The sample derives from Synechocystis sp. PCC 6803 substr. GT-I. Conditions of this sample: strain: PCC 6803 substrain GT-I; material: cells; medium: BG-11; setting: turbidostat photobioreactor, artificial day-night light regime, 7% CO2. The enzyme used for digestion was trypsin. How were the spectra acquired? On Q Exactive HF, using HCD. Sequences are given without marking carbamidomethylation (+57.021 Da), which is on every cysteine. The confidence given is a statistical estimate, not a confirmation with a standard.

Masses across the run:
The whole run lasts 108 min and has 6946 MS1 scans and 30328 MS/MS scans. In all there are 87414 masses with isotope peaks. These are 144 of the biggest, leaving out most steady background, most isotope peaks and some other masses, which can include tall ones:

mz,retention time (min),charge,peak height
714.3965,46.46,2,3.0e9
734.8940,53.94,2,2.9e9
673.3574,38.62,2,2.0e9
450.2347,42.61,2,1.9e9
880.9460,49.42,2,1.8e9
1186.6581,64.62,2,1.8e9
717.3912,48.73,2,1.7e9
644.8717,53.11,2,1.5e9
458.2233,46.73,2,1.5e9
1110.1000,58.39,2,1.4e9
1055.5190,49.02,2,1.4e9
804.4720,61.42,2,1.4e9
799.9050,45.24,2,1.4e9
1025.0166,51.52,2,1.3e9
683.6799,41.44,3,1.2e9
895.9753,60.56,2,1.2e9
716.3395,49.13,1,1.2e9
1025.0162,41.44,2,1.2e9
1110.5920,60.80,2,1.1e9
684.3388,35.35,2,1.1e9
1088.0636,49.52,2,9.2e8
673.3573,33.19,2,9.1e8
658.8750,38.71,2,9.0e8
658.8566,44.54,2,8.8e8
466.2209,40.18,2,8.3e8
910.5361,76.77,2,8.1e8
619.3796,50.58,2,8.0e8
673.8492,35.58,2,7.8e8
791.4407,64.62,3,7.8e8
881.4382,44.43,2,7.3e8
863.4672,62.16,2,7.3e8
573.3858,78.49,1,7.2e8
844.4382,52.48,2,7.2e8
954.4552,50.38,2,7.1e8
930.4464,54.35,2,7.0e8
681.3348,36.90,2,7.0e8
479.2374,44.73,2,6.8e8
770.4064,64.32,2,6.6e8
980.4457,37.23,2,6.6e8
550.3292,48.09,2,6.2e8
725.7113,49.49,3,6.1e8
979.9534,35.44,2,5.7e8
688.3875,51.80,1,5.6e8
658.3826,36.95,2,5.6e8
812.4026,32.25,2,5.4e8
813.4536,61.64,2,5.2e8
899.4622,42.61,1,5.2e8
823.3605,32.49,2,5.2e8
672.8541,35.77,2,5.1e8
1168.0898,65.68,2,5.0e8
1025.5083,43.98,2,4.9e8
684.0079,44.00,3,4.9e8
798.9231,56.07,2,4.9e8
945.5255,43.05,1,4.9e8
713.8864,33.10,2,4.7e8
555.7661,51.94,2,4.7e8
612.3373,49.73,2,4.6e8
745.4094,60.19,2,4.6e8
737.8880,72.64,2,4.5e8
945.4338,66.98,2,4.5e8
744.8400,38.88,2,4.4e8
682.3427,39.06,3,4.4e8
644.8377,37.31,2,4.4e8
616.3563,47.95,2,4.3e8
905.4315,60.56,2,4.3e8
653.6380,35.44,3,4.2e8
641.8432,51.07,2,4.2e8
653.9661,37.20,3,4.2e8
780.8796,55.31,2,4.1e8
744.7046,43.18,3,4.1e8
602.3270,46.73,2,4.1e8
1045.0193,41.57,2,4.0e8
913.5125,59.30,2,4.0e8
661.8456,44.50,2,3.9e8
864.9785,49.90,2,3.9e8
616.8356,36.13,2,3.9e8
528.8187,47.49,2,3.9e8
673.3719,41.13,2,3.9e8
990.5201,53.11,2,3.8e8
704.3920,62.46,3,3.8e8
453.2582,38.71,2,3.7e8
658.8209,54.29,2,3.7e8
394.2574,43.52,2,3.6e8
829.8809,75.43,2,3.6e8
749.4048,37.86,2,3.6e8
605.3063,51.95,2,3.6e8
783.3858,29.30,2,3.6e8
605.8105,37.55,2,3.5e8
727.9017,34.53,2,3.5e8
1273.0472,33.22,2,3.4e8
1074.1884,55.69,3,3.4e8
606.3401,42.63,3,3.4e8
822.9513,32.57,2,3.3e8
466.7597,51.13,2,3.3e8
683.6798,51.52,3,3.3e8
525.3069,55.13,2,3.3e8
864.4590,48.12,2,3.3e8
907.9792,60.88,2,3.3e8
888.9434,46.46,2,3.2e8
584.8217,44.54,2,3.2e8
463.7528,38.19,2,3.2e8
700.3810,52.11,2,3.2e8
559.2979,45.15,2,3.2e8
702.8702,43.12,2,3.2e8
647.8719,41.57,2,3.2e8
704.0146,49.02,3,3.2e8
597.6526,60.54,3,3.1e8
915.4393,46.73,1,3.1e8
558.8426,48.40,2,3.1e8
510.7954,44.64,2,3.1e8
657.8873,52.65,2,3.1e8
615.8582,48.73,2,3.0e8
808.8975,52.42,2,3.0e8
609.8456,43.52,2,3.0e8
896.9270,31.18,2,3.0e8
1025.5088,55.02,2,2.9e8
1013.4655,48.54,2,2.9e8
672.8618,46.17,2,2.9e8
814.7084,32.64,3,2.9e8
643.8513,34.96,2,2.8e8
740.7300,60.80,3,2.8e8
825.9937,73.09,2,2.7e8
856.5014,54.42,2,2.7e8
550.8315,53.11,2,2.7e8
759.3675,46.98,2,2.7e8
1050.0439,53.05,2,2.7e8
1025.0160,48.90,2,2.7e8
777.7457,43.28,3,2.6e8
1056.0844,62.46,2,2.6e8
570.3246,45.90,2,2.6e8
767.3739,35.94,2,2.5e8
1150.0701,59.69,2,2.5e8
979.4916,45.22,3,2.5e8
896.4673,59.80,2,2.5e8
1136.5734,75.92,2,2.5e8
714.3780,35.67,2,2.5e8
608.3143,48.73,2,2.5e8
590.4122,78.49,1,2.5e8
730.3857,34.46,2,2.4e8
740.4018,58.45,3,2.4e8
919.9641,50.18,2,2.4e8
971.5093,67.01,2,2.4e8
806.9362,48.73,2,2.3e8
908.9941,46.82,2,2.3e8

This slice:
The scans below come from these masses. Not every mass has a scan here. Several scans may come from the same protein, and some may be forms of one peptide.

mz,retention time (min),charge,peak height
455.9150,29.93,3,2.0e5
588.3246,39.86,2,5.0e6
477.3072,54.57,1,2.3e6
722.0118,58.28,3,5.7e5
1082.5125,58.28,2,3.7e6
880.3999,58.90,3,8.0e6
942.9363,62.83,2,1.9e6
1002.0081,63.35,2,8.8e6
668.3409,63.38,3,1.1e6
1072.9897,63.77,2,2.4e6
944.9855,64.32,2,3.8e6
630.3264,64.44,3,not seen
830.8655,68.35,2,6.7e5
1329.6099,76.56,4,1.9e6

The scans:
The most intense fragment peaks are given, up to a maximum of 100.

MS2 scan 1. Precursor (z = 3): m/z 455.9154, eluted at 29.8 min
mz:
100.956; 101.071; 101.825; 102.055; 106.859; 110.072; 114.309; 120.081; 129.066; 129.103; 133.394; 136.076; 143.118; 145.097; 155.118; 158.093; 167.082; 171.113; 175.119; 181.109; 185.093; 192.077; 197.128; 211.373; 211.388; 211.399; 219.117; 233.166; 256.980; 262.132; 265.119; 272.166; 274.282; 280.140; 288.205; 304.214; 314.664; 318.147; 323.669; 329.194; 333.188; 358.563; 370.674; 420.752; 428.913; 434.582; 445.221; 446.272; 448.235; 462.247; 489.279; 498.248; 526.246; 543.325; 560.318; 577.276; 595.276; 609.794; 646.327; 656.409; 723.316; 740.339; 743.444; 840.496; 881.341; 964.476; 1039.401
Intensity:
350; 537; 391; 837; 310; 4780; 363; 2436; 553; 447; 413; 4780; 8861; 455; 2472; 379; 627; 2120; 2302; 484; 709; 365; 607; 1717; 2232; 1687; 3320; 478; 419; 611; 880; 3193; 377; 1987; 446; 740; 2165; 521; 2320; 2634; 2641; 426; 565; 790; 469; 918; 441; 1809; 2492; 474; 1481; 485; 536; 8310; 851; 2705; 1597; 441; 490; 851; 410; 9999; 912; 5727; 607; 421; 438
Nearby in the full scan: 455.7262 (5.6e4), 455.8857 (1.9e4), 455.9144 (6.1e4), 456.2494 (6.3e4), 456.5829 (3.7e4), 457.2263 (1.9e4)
Plausible peptides:
#1 M[Oxidation]VAAHPSLPLGTR [99%]
Source protein: Uncharacterized protein ssl3177 (ssl3177, P73455)
Interpreted peaks:
110.072  imm H
158.093  y1-NH3+
175.119  y1+
219.117  a2+
272.166  y5++
280.140  internal-AAH
318.147  b3+
333.188  y3+
420.752  y8++
434.582  p-CH4SO+++
446.272  y4+
462.247  b5-CH4SO+
489.279  y9++
498.248  a5+
526.246  b5+
543.325  y5+
560.318  y11++
656.409  y6+
743.444  y7+
840.496  y8+

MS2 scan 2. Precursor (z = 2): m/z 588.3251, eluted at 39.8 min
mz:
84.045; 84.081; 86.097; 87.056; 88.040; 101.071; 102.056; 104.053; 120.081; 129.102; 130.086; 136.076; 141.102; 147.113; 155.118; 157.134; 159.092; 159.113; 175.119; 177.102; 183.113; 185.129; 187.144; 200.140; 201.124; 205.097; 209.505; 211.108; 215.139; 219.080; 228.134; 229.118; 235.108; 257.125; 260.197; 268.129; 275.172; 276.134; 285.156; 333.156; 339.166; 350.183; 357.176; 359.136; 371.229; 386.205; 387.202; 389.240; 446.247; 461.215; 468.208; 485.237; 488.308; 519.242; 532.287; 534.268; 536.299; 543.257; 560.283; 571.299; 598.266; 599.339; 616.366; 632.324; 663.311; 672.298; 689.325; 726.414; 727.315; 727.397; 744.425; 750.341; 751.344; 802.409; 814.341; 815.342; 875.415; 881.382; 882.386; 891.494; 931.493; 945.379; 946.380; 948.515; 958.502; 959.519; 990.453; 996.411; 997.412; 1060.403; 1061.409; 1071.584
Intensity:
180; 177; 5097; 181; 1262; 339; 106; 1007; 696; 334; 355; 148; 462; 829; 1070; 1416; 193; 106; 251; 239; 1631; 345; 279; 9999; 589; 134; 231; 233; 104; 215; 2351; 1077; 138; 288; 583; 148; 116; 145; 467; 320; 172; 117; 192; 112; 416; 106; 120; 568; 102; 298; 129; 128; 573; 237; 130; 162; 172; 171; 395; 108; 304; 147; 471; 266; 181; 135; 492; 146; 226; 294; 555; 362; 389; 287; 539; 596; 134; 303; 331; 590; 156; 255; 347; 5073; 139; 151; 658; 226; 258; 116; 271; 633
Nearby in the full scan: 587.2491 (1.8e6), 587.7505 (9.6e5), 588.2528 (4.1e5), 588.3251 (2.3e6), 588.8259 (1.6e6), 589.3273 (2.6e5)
Plausible peptides:
#1 NIGFQQVEIK [99%]
Source protein: Extracellular solute-binding protein (slr1740, P73732)
Interpreted peaks:
84.045  imm E-H2O
84.081  imm K-NH3
86.097  imm L/I
87.056  a1+
101.071  imm Q
102.056  imm E
120.081  imm F
129.102  y1-H2O+
130.086  y1-NH3+
147.113  y1+
177.102  internal-GF-CO
200.140  a2+
201.124  internal-VE-CO
205.097  internal-GF
211.108  b2-NH3+
228.134  b2+
229.118  internal-VE
257.125  internal-QQ
260.197  y2+
268.129  b3-NH3+
276.134  internal-FQ
285.156  b3+
333.156  internal-GFQ
339.166  internal-QVE-H2O
357.176  internal-QVE
371.229  y3-H2O+
389.240  y3+
446.247  y7++
461.215  internal-GFQQ
485.237  internal-QQVE
488.308  y4+
532.287  a5+
543.257  b5-NH3+
560.283  b5+
599.339  y5-NH3+
616.366  y5+
726.414  y6-H2O+
727.397  y6-NH3+
744.425  y6+
891.494  y7+
931.493  y8-NH3+
948.515  y8+

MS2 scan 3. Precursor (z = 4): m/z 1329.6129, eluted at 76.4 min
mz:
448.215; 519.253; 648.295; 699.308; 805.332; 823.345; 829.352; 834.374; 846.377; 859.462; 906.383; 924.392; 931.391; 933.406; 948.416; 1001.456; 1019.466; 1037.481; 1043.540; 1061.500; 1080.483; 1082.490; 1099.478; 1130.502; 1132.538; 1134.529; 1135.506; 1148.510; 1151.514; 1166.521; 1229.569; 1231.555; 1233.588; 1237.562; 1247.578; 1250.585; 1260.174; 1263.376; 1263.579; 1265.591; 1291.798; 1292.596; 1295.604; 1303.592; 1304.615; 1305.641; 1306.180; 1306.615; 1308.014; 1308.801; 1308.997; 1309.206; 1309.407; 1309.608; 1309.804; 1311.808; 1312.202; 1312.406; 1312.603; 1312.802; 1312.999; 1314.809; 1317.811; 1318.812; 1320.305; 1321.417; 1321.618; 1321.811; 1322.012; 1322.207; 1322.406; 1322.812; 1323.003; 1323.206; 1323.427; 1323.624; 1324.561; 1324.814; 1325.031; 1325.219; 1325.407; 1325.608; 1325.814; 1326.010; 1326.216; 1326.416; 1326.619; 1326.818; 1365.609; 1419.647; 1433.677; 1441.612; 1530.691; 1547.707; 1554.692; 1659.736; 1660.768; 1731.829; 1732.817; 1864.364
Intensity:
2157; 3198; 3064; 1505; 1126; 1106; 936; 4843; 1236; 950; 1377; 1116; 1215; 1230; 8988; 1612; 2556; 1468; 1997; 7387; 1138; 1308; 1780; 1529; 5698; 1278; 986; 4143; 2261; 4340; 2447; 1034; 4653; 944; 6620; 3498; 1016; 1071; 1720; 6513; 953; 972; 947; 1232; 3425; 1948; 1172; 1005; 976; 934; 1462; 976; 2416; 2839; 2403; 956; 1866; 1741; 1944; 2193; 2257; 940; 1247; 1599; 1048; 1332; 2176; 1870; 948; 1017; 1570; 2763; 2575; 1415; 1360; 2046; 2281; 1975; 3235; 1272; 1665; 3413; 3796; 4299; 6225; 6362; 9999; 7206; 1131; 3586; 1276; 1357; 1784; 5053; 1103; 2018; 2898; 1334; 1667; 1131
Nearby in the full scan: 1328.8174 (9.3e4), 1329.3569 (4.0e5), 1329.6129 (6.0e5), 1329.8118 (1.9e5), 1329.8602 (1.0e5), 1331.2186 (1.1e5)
Plausible peptides: unknown

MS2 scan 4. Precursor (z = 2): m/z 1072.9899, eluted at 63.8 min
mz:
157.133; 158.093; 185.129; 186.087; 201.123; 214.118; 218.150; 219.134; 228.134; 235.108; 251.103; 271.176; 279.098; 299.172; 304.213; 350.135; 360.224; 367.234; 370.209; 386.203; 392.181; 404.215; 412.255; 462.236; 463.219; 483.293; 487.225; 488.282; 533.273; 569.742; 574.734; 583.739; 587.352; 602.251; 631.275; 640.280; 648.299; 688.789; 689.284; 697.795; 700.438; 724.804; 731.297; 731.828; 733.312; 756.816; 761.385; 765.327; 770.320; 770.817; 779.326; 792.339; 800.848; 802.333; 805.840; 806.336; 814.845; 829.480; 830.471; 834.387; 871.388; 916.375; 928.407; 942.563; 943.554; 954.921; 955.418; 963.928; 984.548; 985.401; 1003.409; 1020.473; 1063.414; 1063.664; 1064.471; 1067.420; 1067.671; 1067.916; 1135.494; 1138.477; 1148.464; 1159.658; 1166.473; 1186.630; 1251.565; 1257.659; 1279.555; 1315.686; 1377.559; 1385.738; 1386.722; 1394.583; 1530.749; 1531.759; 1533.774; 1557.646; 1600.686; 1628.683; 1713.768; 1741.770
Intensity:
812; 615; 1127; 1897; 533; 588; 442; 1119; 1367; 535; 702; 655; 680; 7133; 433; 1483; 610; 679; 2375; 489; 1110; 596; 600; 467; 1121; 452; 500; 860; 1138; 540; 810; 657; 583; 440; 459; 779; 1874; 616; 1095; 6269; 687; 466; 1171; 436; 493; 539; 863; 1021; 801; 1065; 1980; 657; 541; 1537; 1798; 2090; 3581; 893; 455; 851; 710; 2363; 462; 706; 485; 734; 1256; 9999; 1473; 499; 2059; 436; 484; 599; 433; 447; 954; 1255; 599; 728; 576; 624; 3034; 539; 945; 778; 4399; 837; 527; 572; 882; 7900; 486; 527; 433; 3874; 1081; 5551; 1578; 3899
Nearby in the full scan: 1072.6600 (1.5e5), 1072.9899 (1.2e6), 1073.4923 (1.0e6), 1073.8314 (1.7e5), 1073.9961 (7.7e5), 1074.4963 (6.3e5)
Plausible peptides:
#1 SGDARDEANSYLDYAINALS [99%]
Source protein: C-phycocyanin alpha subunit (cpcA, Q54715)
Interpreted peaks:
157.133  internal-AI-CO
158.093  internal-AN-CO
185.129  internal-AI
186.087  internal-AN
201.123  y2-H2O+
219.134  y2+
228.134  internal-IN
235.108  internal-YA
251.103  internal-SY
279.098  internal-DY
299.172  internal-AIN
350.135  internal-DYA
370.209  internal-AINA
386.203  y4-H2O+
392.181  internal-YLD
404.215  y4+
412.255  internal-INAL
462.236  internal-YAIN
463.219  internal-LDYA
487.225  b5+
574.734  b11-H2O++
583.739  b11++
602.251  b6+
631.275  b12-H2O++
640.280  b12++
688.789  b13-H2O++
689.284  b13-NH3++
697.795  b13++
731.297  b7+
770.320  b14-H2O++
770.817  b14-NH3++
779.326  b14++
802.333  b8+
805.840  b15-H2O++
806.336  b15-NH3++
814.845  b15++
871.388  b16++
916.375  b9+
928.407  b17++
954.921  b18-H2O++
955.418  b18-NH3++
963.928  b18++
985.401  b10-H2O+
1003.409  b10+
1020.473  b19++
1064.471  p-NH3++
1138.477  a11+
1148.464  b11-H2O+
1166.473  b11+
1251.565  a12+
1279.555  b12+
1377.559  b13-NH3+
1394.583  b13+
1557.646  b14+
1600.686  a15+
1628.683  b15+
1713.768  a16+
1741.770  b16+

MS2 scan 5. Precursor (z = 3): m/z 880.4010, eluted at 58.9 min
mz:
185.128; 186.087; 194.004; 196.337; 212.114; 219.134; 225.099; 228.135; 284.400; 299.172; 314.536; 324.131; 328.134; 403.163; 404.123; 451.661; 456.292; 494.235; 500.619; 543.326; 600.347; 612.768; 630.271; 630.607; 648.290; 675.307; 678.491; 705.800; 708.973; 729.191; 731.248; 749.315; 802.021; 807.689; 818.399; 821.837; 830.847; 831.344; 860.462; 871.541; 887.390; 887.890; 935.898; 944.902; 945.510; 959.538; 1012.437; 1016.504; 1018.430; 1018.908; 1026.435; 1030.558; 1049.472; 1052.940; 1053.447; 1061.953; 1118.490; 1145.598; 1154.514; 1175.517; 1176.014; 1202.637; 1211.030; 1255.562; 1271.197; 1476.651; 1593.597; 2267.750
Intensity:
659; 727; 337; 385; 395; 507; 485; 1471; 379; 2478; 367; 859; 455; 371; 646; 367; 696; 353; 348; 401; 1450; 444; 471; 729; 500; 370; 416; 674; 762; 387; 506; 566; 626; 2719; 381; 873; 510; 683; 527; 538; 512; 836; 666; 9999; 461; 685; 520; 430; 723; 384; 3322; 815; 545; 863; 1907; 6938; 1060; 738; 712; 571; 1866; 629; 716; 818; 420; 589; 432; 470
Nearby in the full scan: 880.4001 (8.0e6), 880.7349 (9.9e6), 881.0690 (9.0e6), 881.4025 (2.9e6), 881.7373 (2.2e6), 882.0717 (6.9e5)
Relative to scan 4, the neutral mass is about 494.22 Da heavier. Recurring here: that scan's y2+. Moved by the same mass, divided by the ion's charge: that scan's b11++ to 830.847 (b16++ here), b12++ to 887.390 (b17++ here), b13++ to 944.902 (b18++ here), b14++ to 1026.435 (b19++ here), b15++ to 1061.953 (b20++ here).
Plausible peptides:
#1 AN[Deamidated]HGLSGDARDEAN[Deamidated]SYLDYAINALS [85%]
#2 another sequence or form [15%]
Source protein: C-phycocyanin alpha subunit (cpcA, Q54715)
Interpreted peaks:
185.128  internal-AI
186.087  internal-NA
219.134  y2+
228.135  internal-IN
299.172  internal-AIN
324.131  b3+
494.235  b5+
612.768  b12++
648.290  b13++
705.800  b14++
749.315  b15++
821.837  b16-H2O++
830.847  b16++
831.344  b16++ isotope
887.390  b17++
887.890  b17++ isotope
935.898  b18-H2O++
944.902  b18++
1026.435  b19++
1052.940  b20-H2O++
1053.447  b20-NH3++
1061.953  b20++
1118.490  b21++
1175.517  b22++
1211.030  b23++

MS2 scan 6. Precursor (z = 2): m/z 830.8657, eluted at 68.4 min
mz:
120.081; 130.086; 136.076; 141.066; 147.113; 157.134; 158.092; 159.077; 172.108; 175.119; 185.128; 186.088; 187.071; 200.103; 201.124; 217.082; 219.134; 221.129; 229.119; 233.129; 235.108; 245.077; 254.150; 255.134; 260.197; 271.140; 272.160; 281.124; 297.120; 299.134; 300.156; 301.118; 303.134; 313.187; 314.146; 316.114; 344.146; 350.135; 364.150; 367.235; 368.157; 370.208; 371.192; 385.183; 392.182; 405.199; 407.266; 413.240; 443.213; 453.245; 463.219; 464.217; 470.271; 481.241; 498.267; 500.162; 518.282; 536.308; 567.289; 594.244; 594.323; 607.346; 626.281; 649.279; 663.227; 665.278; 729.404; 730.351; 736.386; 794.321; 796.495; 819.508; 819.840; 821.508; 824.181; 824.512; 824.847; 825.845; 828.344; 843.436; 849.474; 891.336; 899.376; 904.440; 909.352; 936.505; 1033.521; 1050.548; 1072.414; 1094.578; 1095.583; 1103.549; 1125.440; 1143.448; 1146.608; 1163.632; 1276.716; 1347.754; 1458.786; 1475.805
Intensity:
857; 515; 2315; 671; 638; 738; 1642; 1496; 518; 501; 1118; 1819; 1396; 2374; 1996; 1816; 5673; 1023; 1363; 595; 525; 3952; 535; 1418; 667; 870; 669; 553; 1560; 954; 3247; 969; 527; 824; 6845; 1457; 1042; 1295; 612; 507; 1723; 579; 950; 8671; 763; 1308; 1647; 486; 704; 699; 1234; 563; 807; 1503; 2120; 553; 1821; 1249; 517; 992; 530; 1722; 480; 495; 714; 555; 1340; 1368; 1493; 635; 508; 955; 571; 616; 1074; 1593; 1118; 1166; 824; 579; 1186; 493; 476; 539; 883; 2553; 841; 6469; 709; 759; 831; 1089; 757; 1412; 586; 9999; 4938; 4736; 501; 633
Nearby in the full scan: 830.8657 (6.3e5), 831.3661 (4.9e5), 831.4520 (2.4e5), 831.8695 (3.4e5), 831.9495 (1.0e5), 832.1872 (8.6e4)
Plausible peptides:
#1 DEAN[Deamidated]SYLDYAIN[Deamidated]ALS [95%]
Source protein: C-phycocyanin alpha subunit (cpcA, Q54715)
Interpreted peaks:
136.076  imm Y
201.124  y2-H2O+
217.082  a2+
219.134  y2+
245.077  b2+
272.160  y3-H2O+
316.114  b3+
405.199  y4+
500.162  b5-H2O+
518.282  y5+
663.227  b6-H2O+
794.321  b7+
891.336  b8-H2O+
909.352  b8+
1072.414  b9+
1125.440  b10-H2O+
1143.448  b10+

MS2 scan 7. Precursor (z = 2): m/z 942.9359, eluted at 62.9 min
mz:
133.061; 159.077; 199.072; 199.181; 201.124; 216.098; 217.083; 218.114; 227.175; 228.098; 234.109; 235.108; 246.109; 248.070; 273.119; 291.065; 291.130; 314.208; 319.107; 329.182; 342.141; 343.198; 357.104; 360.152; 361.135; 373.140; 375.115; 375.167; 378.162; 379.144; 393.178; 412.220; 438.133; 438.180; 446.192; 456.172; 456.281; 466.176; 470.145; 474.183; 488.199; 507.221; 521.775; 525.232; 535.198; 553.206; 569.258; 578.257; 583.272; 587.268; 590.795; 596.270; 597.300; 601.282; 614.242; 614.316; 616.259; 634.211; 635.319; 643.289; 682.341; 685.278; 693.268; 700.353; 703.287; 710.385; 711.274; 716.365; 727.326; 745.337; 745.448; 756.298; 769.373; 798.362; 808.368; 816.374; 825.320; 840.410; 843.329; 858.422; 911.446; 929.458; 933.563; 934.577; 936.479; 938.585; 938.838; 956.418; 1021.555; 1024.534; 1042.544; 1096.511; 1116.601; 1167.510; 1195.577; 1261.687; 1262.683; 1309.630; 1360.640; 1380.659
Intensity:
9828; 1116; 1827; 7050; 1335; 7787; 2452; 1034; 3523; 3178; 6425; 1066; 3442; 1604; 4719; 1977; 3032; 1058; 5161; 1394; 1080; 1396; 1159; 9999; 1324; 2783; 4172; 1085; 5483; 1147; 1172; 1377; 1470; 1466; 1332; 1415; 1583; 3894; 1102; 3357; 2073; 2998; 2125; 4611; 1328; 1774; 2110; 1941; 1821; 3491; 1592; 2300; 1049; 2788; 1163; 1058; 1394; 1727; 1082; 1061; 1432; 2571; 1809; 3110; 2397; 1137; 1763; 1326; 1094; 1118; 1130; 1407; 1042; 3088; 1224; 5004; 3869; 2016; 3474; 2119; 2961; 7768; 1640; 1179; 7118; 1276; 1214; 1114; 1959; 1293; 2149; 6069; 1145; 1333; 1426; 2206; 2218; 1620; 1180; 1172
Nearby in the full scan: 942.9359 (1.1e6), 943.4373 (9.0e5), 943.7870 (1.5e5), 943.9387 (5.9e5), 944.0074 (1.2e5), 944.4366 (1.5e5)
Plausible peptides: no confident match

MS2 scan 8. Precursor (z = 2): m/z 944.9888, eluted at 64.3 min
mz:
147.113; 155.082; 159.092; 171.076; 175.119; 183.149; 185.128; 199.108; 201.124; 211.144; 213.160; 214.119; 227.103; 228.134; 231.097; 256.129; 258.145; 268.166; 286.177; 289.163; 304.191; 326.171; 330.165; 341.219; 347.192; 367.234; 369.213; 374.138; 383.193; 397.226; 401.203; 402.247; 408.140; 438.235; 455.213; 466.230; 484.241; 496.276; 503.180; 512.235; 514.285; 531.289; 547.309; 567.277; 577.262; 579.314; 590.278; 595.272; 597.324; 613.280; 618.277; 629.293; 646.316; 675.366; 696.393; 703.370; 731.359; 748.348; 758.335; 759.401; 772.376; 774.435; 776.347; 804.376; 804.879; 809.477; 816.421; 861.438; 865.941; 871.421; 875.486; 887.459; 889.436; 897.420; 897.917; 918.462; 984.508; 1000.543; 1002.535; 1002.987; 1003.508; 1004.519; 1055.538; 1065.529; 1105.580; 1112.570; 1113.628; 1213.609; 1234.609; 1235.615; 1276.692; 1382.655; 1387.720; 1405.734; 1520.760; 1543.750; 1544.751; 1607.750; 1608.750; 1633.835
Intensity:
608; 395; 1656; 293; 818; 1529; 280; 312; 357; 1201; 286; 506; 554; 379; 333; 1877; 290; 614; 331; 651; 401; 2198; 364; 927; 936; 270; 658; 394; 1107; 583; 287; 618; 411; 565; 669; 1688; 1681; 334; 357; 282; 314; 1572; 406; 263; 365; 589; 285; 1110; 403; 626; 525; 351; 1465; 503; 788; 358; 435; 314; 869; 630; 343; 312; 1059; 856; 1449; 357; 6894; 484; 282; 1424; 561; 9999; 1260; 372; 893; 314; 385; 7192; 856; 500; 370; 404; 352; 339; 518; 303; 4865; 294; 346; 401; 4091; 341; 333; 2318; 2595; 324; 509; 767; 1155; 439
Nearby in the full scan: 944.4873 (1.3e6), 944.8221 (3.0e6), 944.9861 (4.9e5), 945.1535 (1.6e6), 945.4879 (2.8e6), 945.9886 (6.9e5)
Plausible peptides:
#1 TGPLDEYLIAGIDEINR [99%]
Source protein: C-phycocyanin alpha subunit (cpcA, Q54715)
Interpreted peaks:
155.082  internal-GP
175.119  y1+
183.149  internal-PL-CO
185.128  internal-IA
211.144  internal-PL
228.134  a3+
256.129  b3+
268.166  internal-GPL
289.163  y2+
326.171  internal-PLD
341.219  a4+
369.213  b4+
383.193  internal-GPLD
402.247  y3+
408.140  internal-DEY
455.213  internal-PLDE
466.230  b5-H2O+
484.241  b5+
531.289  y4+
595.272  b6-H2O+
613.280  b6+
618.277  internal-PLDEY
629.293  y5-NH3+
646.316  y5+
703.370  y12++
731.359  internal-PLDEYL
748.348  a7+
758.335  b7-H2O+
759.401  y6+
776.347  b7+
816.421  y7+
861.438  a8+
871.421  b8-H2O+
887.459  y8+
889.436  b8+
984.508  b9-H2O+
1000.543  y9+
1055.538  b10-H2O+
1112.570  b11-H2O+
1113.628  y10+
1276.692  y11+
1387.720  y12-H2O+
1405.734  y12+
1520.760  y13+
1633.835  y14+

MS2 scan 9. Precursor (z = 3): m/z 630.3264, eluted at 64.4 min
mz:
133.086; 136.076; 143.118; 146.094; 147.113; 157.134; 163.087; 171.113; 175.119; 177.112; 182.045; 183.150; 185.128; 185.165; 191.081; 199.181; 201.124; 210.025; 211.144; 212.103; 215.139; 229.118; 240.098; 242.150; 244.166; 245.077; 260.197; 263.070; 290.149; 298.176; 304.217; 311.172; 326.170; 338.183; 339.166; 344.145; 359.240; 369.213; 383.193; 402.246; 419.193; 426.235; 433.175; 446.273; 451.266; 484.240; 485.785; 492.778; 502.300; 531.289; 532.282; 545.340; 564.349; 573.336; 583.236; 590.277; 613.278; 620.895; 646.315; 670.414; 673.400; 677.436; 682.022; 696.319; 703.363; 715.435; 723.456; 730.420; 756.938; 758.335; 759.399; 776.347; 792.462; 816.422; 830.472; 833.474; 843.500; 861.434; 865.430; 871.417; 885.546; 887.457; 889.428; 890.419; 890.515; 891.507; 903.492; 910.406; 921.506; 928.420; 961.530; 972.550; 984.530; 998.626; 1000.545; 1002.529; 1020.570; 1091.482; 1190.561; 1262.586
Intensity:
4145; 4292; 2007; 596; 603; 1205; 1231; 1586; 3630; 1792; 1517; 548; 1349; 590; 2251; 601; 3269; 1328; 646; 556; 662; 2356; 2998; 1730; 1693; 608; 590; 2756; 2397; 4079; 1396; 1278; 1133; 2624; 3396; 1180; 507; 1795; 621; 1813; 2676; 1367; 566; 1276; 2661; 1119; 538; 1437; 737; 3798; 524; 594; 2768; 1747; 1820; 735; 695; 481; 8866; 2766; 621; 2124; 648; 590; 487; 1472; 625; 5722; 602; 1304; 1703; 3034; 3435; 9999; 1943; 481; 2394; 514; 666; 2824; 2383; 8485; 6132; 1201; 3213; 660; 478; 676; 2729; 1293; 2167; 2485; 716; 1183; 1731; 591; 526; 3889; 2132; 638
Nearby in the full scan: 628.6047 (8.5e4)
Same neutral mass as scan 8, in a different charge state and at about the same time. Shared peaks include scan 8's y3+, y4+, y5+, y6+, y7+, y8+, y9+ and y12++.
Plausible peptides:
#1 TGPLDEYLIAGIDEINR [99%]
Source protein: C-phycocyanin alpha subunit (cpcA, Q54715)
Interpreted peaks:
136.076  imm Y
175.119  y1+
242.150  internal-IAG
326.170  internal-PLD
369.213  b4+
383.193  internal-GPLD
402.246  y3+
484.240  b5+
531.289  y4+
613.278  b6+
646.315  y5+
703.363  y12++
758.335  b7-H2O+
759.399  y6+
776.347  b7+
816.422  y7+
861.434  a8+
871.417  b8-H2O+
887.457  y8+
889.428  b8+
1000.545  y9+

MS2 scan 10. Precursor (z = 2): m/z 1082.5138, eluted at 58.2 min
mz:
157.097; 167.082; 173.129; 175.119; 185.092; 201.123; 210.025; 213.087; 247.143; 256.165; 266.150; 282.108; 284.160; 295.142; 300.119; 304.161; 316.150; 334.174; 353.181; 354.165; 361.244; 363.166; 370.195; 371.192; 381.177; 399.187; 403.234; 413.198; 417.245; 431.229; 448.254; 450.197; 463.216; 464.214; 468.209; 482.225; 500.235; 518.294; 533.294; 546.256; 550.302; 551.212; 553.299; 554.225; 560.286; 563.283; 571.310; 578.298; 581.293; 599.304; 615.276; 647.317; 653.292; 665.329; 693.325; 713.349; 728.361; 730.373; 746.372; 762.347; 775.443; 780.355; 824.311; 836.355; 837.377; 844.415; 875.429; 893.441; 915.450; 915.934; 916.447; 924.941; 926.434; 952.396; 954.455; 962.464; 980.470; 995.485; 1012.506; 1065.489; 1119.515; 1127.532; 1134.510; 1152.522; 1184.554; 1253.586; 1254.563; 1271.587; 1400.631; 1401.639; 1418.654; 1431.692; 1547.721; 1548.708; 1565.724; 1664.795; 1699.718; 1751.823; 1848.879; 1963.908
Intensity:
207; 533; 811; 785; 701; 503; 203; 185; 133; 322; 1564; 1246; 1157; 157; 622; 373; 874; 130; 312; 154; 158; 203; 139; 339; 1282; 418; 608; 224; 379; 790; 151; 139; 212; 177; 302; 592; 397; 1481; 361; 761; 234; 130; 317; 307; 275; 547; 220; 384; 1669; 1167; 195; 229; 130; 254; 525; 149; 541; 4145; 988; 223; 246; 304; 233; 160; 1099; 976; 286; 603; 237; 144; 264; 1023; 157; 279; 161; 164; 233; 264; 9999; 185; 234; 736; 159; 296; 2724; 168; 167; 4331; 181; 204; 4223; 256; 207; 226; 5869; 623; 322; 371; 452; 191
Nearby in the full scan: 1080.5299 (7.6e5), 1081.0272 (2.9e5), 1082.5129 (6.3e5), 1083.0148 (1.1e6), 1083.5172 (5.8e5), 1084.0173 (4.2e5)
Plausible peptides:
#1 SIDPSVFFSGDPANPDTLER [99%]
Source protein: Extracellular solute-binding protein (slr1740, P73732)
Interpreted peaks:
157.097  internal-PS-CO
167.082  internal-PS-H2O
173.129  a2+
175.119  y1+
185.092  internal-PS
201.123  b2+
213.087  internal-DP
247.143  internal-VF
266.150  internal-PSV-H2O
282.108  internal-DPS-H2O
284.160  internal-PSV
295.142  internal-FF
300.119  internal-DPS
304.161  y2+
316.150  b3+
334.174  internal-SVF
399.187  internal-DPSV
417.245  y3+
431.229  internal-PSVF
482.225  b5-H2O+
500.235  b5+
518.294  y4+
571.310  a6+
578.298  internal-PSVFF
581.293  b6-H2O+
599.304  b6+
665.329  internal-PSVFFS
713.349  y6-NH3+
728.361  b7-H2O+
730.373  y6+
746.372  b7+
844.415  y7+
875.429  b8-H2O+
893.441  b8+
915.450  y8+
915.934  y17-H2O++
916.447  y8+ isotope
924.941  y17++
962.464  b9-H2O+
980.470  b9+
995.485  y9-NH3+
1012.506  y9+
1127.532  y10+
1134.510  b11-H2O+
1152.522  b11+
1184.554  y11+
1253.586  y12-H2O+
1254.563  y12-NH3+
1271.587  y12+
1401.639  y13-NH3+
1418.654  y13+
1547.721  y14-H2O+
1548.708  y14-NH3+
1565.724  y14+
1664.795  y15+
1751.823  y16+
1848.879  y17+
1963.908  y18+

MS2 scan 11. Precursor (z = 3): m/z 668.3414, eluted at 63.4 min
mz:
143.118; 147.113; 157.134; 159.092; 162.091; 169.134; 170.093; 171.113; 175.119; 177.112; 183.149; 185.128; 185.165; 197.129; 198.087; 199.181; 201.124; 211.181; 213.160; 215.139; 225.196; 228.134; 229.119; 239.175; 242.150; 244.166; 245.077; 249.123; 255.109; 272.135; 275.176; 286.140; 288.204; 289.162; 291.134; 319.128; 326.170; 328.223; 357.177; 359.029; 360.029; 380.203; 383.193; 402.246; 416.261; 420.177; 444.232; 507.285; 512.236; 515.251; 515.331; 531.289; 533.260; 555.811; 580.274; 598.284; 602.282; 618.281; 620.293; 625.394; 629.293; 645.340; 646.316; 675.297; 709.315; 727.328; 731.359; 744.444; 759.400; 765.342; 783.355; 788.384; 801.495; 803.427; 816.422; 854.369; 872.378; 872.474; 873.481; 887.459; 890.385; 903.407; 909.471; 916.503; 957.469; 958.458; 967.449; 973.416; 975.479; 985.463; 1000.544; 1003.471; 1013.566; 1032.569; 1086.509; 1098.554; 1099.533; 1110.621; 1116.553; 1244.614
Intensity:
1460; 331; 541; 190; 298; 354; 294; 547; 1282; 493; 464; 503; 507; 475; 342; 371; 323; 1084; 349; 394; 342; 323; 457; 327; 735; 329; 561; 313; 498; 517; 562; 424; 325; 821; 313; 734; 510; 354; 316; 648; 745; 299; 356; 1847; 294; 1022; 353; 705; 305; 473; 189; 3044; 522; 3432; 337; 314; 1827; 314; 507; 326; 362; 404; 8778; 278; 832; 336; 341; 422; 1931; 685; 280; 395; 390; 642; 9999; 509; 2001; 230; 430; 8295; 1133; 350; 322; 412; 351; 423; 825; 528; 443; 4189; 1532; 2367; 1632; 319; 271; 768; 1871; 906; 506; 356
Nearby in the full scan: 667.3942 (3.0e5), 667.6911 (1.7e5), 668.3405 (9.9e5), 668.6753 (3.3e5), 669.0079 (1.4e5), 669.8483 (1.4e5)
Against scan 8, this peptide measures about 114.04 Da heavier. Shared peaks include that scan's y2+, y3+, y4+, y5+, y6+, y7+, y8+ and y9+. Moved by the same mass: that scan's b5+ to 598.284 (b7+ here), b6+ to 727.328 (b8+ here), b7+ to 890.385 (b9+ here), b8+ to 1003.471 (b10+ here).
Plausible peptides:
#1 GGTGPLDEYLIAGIDEINR [99%]
Source protein: C-phycocyanin alpha subunit (cpcA, Q54715)
Interpreted peaks:
143.118  internal-GI-CO
157.134  internal-IA-CO
171.113  internal-GI
175.119  y1+
185.128  internal-IA
198.087  b3-H2O+
201.124  internal-LD-CO
228.134  internal-IN
229.119  internal-LD
242.150  internal-IAG
245.077  internal-DE
255.109  b4-H2O+
272.135  y2-NH3+
286.140  internal-GID
289.162  y2+
326.170  internal-PLD
357.177  internal-EIN
380.203  y6++
383.193  internal-GPLD
402.246  y3+
444.232  y8++
531.289  y4+
580.274  b7-H2O+
598.284  b7+
618.281  internal-PLDEY
629.293  y5-NH3+
646.316  y5+
709.315  b8-H2O+
727.328  b8+
731.359  internal-PLDEYL
759.400  y6+
816.422  y7+
872.378  b9-H2O+
887.459  y8+
890.385  b9+
975.479  a10+
985.463  b10-H2O+
1000.544  y9+
1003.471  b10+
1098.554  b11-H2O+
1116.553  b11+
1244.614  b13+

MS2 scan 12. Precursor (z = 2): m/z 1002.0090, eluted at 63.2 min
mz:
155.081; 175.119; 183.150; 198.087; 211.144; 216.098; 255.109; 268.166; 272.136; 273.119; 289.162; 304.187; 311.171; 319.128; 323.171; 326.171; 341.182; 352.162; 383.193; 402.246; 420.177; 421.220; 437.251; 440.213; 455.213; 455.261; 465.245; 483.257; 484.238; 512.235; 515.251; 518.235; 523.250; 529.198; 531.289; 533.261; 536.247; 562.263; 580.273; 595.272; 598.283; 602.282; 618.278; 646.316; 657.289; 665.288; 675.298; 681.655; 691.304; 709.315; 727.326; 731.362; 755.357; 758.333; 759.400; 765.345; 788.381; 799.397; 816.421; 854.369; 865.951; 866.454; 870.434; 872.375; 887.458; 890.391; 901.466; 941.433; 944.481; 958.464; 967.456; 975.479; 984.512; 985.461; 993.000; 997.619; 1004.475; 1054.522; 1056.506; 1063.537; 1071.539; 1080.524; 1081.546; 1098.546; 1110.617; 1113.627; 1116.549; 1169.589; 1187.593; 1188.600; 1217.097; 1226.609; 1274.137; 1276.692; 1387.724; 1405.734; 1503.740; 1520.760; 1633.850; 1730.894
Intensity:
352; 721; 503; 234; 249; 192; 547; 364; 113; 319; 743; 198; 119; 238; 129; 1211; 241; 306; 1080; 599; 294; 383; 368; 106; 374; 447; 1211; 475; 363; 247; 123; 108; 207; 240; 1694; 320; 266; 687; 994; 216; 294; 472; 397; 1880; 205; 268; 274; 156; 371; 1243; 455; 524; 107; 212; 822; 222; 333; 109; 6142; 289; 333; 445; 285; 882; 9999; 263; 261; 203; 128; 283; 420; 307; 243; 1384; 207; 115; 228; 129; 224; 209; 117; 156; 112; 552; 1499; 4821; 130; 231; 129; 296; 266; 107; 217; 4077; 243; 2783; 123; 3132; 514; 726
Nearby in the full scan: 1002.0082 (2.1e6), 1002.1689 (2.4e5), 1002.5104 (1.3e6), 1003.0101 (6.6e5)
Same neutral mass as scan 11, in a different charge state and at about the same time. Recurring here: scan 11's y1+, y2+, y3+, y4+, y5+, y6+, y7+ and y8+.
Plausible peptides:
#1 GGTGPLDEYLIAGIDEINR [99%]
Source protein: C-phycocyanin alpha subunit (cpcA, Q54715)
Interpreted peaks:
155.081  internal-GP
175.119  y1+
183.150  internal-PL-CO
198.087  b3-H2O+
211.144  internal-PL
216.098  b3+
255.109  b4-H2O+
268.166  internal-GPL
272.136  y2-NH3+
273.119  b4+
289.162  y2+
326.171  internal-PLD
352.162  b5-H2O+
383.193  internal-GPLD
402.246  y3+
455.213  internal-PLDE
455.261  a6+
465.245  b6-H2O+
483.257  b6+
531.289  y4+
580.273  b7-H2O+
598.283  b7+
618.278  internal-PLDEY
646.316  y5+
709.315  b8-H2O+
727.326  b8+
731.362  internal-PLDEYL
759.400  y6+
799.397  y7-NH3+
816.421  y7+
865.951  y15++
866.454  y15++ isotope
870.434  y8-NH3+
872.375  b9-H2O+
887.458  y8+
890.391  b9+
985.461  b10-H2O+
993.000  p-H2O++
1098.546  b11-H2O+
1113.627  y10+
1116.549  b11+
1169.589  b12-H2O+
1187.593  b12+
1226.609  b13-H2O+
1276.692  y11+
1387.724  y12-H2O+
1405.734  y12+
1503.740  y13-NH3+
1520.760  y13+
1633.850  y14+
1730.894  y15+

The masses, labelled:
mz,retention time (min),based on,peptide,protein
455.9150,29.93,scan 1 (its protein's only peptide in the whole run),M[Oxidation]VAAHPSLPLGTR,ssl3177 (rests on one peptide)
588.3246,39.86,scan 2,NIGFQQVEIK,Extracellular solute-binding protein (P73732)
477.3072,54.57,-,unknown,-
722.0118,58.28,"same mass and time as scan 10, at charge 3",SIDPSVFFSGDPANPDTLER,Extracellular solute-binding protein (P73732)
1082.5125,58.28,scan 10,SIDPSVFFSGDPANPDTLER,Extracellular solute-binding protein (P73732)
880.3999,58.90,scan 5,AN[Deamidated]HGLSGDARDEAN[Deamidated]SYLDYAINALS,cpcA
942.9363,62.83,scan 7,unknown,-
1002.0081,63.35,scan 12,GGTGPLDEYLIAGIDEINR,cpcA
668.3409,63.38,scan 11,GGTGPLDEYLIAGIDEINR,cpcA
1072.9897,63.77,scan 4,SGDARDEANSYLDYAINALS,cpcA
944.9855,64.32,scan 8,TGPLDEYLIAGIDEINR,cpcA
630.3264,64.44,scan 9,TGPLDEYLIAGIDEINR,cpcA
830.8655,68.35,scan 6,DEAN[Deamidated]SYLDYAIN[Deamidated]ALS,cpcA
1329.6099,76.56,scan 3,unknown,-

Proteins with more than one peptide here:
- Scans 2 and 10: 2 peptides of Extracellular solute-binding protein (slr1740, P73732). These scans cover residues 241-250 and 442-461 of its 582 residues.
- Scans 4, 5, 6, 8, 9, 11 and 12: 5 peptides of C-phycocyanin alpha subunit (cpcA, Q54715). These scans cover residues 102-120 and 138-162 of its 162 residues.